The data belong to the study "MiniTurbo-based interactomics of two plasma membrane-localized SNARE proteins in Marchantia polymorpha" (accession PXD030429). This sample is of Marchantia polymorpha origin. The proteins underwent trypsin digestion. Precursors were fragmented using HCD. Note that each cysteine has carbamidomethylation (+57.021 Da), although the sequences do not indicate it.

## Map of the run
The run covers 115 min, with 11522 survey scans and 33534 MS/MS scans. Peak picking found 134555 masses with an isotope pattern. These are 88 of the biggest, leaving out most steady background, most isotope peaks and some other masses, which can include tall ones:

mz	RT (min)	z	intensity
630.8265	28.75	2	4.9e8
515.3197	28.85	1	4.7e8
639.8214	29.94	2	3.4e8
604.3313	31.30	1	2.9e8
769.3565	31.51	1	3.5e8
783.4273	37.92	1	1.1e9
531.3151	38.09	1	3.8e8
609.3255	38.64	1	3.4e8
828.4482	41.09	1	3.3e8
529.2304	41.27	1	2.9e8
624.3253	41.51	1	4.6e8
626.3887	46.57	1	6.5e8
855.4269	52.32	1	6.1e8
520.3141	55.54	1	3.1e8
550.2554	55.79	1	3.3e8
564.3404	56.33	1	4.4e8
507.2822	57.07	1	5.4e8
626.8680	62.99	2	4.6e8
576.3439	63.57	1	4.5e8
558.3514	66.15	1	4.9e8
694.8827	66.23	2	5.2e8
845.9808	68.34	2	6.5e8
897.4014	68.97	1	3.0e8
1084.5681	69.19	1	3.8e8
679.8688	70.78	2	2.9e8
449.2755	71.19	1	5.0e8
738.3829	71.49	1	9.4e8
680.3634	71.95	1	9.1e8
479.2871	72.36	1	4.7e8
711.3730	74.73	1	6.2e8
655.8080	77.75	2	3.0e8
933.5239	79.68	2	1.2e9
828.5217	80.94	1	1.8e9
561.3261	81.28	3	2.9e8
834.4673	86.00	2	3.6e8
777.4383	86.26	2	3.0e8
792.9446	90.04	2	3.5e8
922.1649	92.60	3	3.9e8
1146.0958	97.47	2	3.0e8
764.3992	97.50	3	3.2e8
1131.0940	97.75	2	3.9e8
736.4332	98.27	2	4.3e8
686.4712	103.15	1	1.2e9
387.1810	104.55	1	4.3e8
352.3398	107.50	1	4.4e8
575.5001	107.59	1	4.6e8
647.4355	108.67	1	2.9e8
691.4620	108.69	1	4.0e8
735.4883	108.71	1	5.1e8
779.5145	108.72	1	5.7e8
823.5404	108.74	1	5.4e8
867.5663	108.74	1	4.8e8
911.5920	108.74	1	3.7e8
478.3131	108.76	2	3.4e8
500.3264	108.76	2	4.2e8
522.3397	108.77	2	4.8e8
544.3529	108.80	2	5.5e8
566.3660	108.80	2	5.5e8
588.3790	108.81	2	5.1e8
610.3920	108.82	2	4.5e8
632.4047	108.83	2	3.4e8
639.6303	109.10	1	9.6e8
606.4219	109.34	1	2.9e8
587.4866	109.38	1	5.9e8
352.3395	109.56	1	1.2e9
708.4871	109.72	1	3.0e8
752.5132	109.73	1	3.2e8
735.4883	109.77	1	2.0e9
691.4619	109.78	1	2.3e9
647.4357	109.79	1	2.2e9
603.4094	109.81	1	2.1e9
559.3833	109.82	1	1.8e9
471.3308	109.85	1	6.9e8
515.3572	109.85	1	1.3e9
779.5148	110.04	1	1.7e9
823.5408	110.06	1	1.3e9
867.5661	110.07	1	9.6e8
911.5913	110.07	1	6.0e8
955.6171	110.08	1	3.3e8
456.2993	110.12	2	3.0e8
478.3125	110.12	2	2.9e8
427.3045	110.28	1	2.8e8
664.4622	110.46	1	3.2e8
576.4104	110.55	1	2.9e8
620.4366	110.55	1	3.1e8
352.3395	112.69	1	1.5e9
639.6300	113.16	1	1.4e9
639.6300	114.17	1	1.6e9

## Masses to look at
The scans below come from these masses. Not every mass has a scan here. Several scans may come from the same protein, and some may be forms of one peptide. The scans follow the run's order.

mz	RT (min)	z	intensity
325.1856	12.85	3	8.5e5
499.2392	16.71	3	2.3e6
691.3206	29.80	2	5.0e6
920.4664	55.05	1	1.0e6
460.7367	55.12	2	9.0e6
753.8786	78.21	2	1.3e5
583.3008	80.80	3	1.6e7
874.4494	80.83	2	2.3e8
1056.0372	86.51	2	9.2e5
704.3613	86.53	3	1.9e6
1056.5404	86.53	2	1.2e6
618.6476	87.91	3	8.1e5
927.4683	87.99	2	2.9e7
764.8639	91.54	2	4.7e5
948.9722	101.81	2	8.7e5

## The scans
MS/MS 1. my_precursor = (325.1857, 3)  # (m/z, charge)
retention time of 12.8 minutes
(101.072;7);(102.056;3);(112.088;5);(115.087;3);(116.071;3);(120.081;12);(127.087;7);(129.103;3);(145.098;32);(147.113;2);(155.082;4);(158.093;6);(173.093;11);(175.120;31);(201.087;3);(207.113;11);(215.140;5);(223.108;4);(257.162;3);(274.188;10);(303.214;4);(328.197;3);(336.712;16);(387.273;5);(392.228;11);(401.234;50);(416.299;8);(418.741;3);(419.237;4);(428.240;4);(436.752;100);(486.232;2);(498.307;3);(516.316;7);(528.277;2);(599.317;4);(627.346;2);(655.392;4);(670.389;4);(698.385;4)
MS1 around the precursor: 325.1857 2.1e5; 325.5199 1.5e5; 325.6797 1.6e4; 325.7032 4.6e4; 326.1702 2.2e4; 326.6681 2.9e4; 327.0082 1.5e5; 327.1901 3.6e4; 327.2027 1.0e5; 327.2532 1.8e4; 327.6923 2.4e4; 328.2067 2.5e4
Peak assignments: y(1) 175.120, y(2) 274.188, y(3) 387.273, y(4) 516.316, y(5) 2+ 336.712, y(6) 2+ 401.234, y(7) 2+ 436.752, b(2) 173.093, y(1)-NH3 158.093, y(2)-NH3 257.162, y(4)-H2O 498.307, y(5)-NH3 655.392, y(5)-NH3 2+ 328.197, y(6)-H2O 2+ 392.228, y(7)-NH3 2+ 428.240, b(2)-H2O 155.082, a(2) 145.098, internal AE 201.087, internal AERE 486.232, internal EREI 528.277, E immonium 102.056, R-NH3 immonium 112.088
First choice: TAEREIVR, 0.99

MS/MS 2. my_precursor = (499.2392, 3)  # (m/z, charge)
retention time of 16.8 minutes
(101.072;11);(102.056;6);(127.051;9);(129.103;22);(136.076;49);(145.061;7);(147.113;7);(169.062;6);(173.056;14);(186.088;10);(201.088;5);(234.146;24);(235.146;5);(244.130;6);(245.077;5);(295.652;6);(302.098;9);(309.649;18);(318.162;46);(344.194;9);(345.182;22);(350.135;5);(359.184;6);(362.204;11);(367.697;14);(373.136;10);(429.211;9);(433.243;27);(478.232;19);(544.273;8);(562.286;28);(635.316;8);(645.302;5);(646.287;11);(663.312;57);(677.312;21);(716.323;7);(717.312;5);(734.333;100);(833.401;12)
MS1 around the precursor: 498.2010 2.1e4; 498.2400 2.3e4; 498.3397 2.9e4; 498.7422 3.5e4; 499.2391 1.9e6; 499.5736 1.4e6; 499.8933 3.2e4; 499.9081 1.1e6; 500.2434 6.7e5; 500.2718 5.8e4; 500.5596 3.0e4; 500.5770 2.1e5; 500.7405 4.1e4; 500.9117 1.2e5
Peak assignments: y(1) 147.113, y(2) 234.146, y(3) 362.204, y(4) 433.243, y(5) 562.286, y(6) 677.312, y(7) 734.333, y(8) 833.401, b(2) 186.088, b(4) 429.211, b(6) 663.312, y(1)-H2O 129.103, y(3)-H2O 344.194, y(3)-NH3 345.182, y(5)-H2O 544.273, y(7)-H2O 716.323, y(7)-NH3 717.312, b(2)-NH3 169.062, b(6)-H2O 645.302, b(6)-NH3 646.287, a(6) 635.316, internal GD-CO 145.061, internal GD 173.056, internal EA 201.088, internal KD 244.130, internal DE 245.077, internal GDE 302.098, internal DAY 350.135, internal GDEA 373.136, internal KDAY 478.232, Q immonium 101.072, E immonium 102.056, Y immonium 136.076
First choice: GQKDAYVGDEAQSK, 0.99

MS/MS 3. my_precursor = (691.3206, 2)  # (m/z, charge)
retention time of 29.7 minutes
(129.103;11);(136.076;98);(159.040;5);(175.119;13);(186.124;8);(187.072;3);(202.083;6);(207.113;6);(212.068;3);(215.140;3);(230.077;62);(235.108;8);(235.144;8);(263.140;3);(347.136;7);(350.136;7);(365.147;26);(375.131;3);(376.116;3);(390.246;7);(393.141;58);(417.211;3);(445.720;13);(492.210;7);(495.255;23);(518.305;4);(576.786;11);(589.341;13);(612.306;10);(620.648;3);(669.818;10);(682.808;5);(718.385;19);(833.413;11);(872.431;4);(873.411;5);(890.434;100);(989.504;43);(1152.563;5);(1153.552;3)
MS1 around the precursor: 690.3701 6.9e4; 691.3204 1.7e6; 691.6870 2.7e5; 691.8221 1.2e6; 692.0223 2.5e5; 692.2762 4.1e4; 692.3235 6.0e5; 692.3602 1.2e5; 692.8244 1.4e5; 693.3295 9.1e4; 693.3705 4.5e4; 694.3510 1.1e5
Peak assignments: y(1) 175.119, y(3) 390.246, y(4) 518.305, y(5) 589.341, y(6) 718.385, y(7) 833.413, y(7) 2+ 417.211, y(8) 890.434, y(8) 2+ 445.720, y(9) 989.504, y(9) 2+ 495.255, y(10) 1152.563, y(10) 2+ 576.786, y(11) 2+ 612.306, b(1) 159.040, b(2) 230.077, b(3) 393.141, b(4) 492.210, y(8)-H2O 872.431, y(8)-NH3 873.411, b(2)-H2O 212.068, b(3)-H2O 375.131, a(2) 202.083, a(3) 365.147, precursor-NH3 2+ 682.808, internal AY-CO 207.113, internal AY 235.108, internal YV-CO 235.144, internal YV 263.140, Y immonium 136.076
First choice: [Carbamyl]-DAYVGDEAQSKR, 0.85

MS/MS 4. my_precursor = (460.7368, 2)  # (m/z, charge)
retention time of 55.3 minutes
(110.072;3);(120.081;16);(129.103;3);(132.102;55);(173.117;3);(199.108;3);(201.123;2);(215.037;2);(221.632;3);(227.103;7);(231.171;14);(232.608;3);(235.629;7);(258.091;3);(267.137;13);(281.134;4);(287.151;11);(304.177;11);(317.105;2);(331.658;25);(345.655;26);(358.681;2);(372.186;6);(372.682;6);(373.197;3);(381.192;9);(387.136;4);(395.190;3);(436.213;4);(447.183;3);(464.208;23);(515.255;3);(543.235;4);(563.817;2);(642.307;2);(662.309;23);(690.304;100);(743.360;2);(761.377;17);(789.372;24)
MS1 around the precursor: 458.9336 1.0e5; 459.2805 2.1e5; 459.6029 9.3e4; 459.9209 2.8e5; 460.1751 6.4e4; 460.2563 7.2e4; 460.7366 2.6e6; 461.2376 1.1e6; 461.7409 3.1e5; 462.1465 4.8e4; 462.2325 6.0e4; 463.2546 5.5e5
Peak assignments: y(1) 132.102, y(2) 231.171, b(2) 304.177, b(3) 464.208, b(4) 2+ 281.134, b(5) 690.304, b(5) 2+ 345.655, b(6) 789.372, b(6) 2+ 395.190, b(2)-NH3 287.151, b(3)-NH3 447.183, a(3) 436.213, a(5) 662.309, a(6) 761.377, internal PE-CO 199.108, internal PE 227.103, internal CP 258.091, internal CPE 387.136, internal RCPE 543.235, F immonium 120.081
First choice: FRCPEVL, 0.95

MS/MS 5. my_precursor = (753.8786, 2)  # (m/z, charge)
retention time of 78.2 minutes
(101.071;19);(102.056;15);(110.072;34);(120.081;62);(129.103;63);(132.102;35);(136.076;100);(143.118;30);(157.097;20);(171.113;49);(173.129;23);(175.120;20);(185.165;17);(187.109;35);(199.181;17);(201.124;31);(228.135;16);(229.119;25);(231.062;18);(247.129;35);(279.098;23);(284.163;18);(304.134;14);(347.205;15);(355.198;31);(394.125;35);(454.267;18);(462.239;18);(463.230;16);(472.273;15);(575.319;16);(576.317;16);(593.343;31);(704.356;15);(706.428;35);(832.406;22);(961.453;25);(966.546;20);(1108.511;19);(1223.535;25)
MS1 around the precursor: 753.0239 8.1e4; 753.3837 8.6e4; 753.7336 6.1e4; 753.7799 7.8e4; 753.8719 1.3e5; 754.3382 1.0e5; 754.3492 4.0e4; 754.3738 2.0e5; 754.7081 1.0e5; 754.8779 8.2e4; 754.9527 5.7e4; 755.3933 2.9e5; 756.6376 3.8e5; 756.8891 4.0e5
Peak assignments: y(1) 175.120, y(3) 347.205, y(4) 462.239, y(5) 575.319, y(6) 704.356, y(7) 832.406, y(8) 961.453, y(9) 1108.511, y(10) 1223.535, b(2) 171.113, a(2) 143.118, Q immonium 101.071, E immonium 102.056, F immonium 120.081
First choice: VAIDFEQELDTAR, 0.99

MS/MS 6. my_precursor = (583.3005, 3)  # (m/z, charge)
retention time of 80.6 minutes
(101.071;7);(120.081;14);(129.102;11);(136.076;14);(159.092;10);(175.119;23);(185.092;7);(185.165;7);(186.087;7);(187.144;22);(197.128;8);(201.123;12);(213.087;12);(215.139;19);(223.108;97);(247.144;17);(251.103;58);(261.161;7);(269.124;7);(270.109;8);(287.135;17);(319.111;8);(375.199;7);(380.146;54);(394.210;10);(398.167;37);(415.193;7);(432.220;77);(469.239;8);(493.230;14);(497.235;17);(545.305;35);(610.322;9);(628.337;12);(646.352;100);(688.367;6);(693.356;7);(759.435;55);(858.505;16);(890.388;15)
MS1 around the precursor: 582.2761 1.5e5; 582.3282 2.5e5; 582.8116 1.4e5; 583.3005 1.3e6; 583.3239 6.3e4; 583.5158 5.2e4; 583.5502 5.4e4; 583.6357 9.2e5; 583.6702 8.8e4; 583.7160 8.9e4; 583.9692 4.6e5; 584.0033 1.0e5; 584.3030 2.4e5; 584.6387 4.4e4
Peak assignments: y(1) 175.119, y(3) 375.199, y(4) 432.220, y(5) 545.305, y(6) 646.352, y(7) 759.435, y(8) 858.505, y(12) 2+ 628.337, b(2) 251.103, b(3) 380.146, b(4) 493.230, b(8) 890.388, y(2)-NH3 287.135, y(4)-NH3 415.193, a(2) 223.108, internal PD-CO 185.092, internal GQ 186.087, internal IT-CO 187.144, internal IT-H2O 197.128, internal PD 213.087, internal IT 215.139, internal PDG 270.109, internal PDGQ 398.167, internal PDGQV 497.235, internal PDGQVI 610.322, Q immonium 101.071, Y immonium 136.076
First choice: SYELPDGQVITIGAER, 0.99

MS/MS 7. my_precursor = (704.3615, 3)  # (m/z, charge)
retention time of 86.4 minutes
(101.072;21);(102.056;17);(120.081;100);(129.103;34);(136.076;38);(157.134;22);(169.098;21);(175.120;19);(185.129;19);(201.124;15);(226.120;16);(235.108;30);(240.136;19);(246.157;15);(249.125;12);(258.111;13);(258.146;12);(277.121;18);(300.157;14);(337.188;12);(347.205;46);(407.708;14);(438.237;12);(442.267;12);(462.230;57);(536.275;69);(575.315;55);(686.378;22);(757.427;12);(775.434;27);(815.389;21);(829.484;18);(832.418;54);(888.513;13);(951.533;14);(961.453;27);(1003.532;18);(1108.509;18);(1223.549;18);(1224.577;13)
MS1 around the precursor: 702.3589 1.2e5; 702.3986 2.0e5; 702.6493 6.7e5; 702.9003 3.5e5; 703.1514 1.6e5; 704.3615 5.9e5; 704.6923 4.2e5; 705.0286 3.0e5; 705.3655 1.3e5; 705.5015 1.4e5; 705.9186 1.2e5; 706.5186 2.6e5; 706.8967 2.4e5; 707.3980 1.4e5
Against scan 5, the neutral mass is about 604.32 Da heavier. Recurring here: that scan's y(1), y(3), y(4), y(5), y(7), y(8), y(9) and y(10). Shifted by that mass: that scan's b(2) to 775.434 (b(7) here).
Peak assignments: y(1) 175.120, y(2) 246.157, y(3) 347.205, y(4) 462.230, y(5) 575.315, y(7) 832.418, y(8) 961.453, y(9) 1108.509, y(10) 1223.549, b(2) 258.146, b(4) 442.267, b(7) 775.434, b(8) 888.513, b(9) 1003.532, y(7)-NH3 815.389, y(7)-H2O 2+ 407.708, b(2)-H2O 240.136, b(6)-H2O 686.378, b(7)-H2O 757.427, a(1) 102.056, internal LA-CO 157.134, internal LA 185.129, internal AY 235.108, internal FE-CO 249.125, internal FE 277.121, internal AID 300.157, Q immonium 101.072, F immonium 120.081, Y immonium 136.076
First choice: EKLAYVAIDFEQELDTAR, 0.99

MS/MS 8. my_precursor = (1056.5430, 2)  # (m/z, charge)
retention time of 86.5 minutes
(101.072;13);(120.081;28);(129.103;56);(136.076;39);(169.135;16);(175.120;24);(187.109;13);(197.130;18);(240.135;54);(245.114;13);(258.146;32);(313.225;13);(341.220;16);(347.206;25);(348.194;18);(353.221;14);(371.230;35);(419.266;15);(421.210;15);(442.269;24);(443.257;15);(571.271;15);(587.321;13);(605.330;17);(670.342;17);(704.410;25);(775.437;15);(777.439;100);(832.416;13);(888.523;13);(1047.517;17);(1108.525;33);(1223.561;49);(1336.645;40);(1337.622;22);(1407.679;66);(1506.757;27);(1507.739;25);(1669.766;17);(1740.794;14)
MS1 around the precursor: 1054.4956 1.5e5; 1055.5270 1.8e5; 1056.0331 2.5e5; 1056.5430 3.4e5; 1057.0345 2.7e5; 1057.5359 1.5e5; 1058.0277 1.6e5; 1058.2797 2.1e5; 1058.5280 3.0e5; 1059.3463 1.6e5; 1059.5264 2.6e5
Peak assignments: y(1) 175.120, y(3) 347.206, y(7) 832.416, y(9) 1108.525, y(10) 1223.561, y(11) 1336.645, y(12) 1407.679, y(13) 1506.757, b(2) 258.146, b(3) 371.230, b(4) 442.269, b(5) 605.330, b(6) 704.410, b(7) 775.437, b(8) 888.523, b(2)-H2O 240.135, b(3)-H2O 353.221, b(5)-H2O 587.321, precursor-NH3 2+ 1047.517, internal KLA 313.225, internal LAY 348.194, Q immonium 101.072, F immonium 120.081, Y immonium 136.076
First choice: EKLAYVAIDFEQELDTAR picked at isotope +1, 0.99

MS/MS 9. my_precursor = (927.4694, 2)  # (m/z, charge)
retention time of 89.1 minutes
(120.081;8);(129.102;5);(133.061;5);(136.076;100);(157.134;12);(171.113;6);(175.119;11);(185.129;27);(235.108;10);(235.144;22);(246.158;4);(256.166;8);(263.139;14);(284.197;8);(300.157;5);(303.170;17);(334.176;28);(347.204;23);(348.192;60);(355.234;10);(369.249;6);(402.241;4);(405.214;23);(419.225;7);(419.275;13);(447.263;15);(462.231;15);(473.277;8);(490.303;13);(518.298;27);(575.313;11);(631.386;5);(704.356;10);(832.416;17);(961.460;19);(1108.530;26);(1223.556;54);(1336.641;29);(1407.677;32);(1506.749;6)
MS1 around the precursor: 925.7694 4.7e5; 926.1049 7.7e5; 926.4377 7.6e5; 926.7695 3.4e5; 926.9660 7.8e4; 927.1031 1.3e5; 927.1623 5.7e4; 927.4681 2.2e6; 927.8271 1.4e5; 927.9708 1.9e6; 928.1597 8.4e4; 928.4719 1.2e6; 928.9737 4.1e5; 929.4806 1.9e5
Compared with scan 7, the neutral mass is about 257.14 Da lighter. Recurring here: that scan's y(2), y(3), y(4), y(5), y(7), y(8), y(9) and y(10). Moved by the same mass: scan 7's b(4) to 185.129 (b(2) here), b(7) to 518.298 (b(5) here), b(8) to 631.386 (b(6) here).
Peak assignments: y(1) 175.119, y(2) 246.158, y(3) 347.204, y(4) 462.231, y(5) 575.313, y(6) 704.356, y(7) 832.416, y(8) 961.460, y(9) 1108.530, y(10) 1223.556, y(11) 1336.641, y(12) 1407.677, y(13) 1506.749, b(2) 185.129, b(3) 348.192, b(4) 447.263, b(5) 518.298, b(6) 631.386, a(2) 157.134, a(5) 490.303, internal VA 171.113, internal AY 235.108, internal YV-CO 235.144, internal YV 263.139, internal VAI 284.197, internal AID 300.157, internal AYV 334.176, internal AYVA 405.214, F immonium 120.081, Y immonium 136.076
First choice: LAYVAIDFEQELDTAR, 0.99

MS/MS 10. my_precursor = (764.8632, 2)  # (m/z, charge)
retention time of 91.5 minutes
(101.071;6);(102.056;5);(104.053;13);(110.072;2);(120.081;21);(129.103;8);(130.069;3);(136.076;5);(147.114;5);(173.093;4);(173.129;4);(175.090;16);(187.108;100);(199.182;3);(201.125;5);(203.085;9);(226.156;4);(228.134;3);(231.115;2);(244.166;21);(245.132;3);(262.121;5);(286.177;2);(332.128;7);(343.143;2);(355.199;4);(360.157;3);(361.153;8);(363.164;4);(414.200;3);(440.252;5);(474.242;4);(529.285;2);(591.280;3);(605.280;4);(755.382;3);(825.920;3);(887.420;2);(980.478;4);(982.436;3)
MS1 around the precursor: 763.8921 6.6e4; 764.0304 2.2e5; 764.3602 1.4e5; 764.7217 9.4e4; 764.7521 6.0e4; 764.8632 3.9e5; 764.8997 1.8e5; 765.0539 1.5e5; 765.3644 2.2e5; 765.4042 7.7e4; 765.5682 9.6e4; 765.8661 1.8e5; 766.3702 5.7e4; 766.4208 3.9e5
Peak assignments: y(2) 187.108, y(3) 286.177, b(3) 361.153, b(4) 474.242, b(5) 605.280, b(8) 982.436, b(3)-H2O 343.143, internal IM 245.132, internal FN 262.121, internal TFN 363.164, Q immonium 101.071, E immonium 102.056, M immonium 104.053, F immonium 120.081
First choice: MTQIMFETFNVPA, 0.99

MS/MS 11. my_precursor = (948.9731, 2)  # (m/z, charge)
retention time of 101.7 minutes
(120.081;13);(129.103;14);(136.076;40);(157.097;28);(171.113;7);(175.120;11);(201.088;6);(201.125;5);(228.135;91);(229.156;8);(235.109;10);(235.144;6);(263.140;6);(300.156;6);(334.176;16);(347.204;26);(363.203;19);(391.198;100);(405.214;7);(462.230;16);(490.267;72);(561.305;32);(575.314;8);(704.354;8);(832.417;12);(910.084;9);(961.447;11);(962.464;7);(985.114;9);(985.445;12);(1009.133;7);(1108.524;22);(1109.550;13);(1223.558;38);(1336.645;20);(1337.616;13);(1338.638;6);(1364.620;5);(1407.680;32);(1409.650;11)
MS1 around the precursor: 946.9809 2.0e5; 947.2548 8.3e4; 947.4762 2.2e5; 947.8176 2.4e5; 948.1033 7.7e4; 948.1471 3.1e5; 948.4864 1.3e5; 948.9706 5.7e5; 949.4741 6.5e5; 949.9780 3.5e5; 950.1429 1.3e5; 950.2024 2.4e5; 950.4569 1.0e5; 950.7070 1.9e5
Relative to scan 9, this peptide measures about 43.01 Da heavier. Shared peaks include that scan's y(4), y(5), y(6), y(7), y(9), y(10), y(11) and y(12). Moved by the same mass: scan 9's b(2) to 228.135, b(3) to 391.198, b(4) to 490.267, b(5) to 561.305.
Peak assignments: y(1) 175.120, y(3) 347.204, y(4) 462.230, y(5) 575.314, y(6) 704.354, y(7) 832.417, y(9) 1108.524, y(10) 1223.558, y(11) 1336.645, y(12) 1407.680, b(1) 157.097, b(2) 228.135, b(3) 391.198, b(4) 490.267, b(5) 561.305, a(1) 129.103, a(3) 363.203, internal VA 171.113, internal AY 235.109, internal YV-CO 235.144, internal YV 263.140, internal AID 300.156, internal AYV 334.176, internal AYVA 405.214, F immonium 120.081, Y immonium 136.076
First choice: [Carbamyl]-LAYVAIDFEQELDTAR, 0.90

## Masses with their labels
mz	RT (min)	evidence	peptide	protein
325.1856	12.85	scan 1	TAEREIVR	Actin (A0A176WPQ5)
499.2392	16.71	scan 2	GQKDAYVGDEAQSK	Actin (A0A176WPQ5)
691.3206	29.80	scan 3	[Carbamyl]-DAYVGDEAQSKR	Actin (A0A176WPQ5)
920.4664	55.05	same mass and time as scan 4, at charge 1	FRCPEVL	Actin (A0A176WPQ5)
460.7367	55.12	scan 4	FRCPEVL	Actin (A0A176WPQ5)
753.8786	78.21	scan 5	VAIDFEQELDTAR	Actin (A0A176WPQ5)
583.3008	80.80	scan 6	SYELPDGQVITIGAER	Actin (A0A176WPQ5)
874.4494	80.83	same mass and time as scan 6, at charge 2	SYELPDGQVITIGAER	Actin (A0A176WPQ5)
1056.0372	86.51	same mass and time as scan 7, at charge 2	EKLAYVAIDFEQELDTAR	Actin (A0A176WPQ5)
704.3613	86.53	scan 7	EKLAYVAIDFEQELDTAR	Actin (A0A176WPQ5)
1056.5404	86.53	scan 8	EKLAYVAIDFEQELDTAR picked at isotope +1	Actin (A0A176WPQ5)
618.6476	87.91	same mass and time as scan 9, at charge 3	LAYVAIDFEQELDTAR	Actin (A0A176WPQ5)
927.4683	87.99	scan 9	LAYVAIDFEQELDTAR	Actin (A0A176WPQ5)
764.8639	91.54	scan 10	MTQIMFETFNVPA	Actin (A0A176WPQ5)
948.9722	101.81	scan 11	[Carbamyl]-LAYVAIDFEQELDTAR	Actin (A0A176WPQ5)

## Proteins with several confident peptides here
- Scans 1, 2, 3, 4, 5, 6, 7, 8, 9, 10 and 11: 9 peptides of Actin (AXG93_763s1210, A0A176WPQ5). These scans cover residues 50-64, 121-133, 205-212, 216-233 and 241-263 of its 377 residues.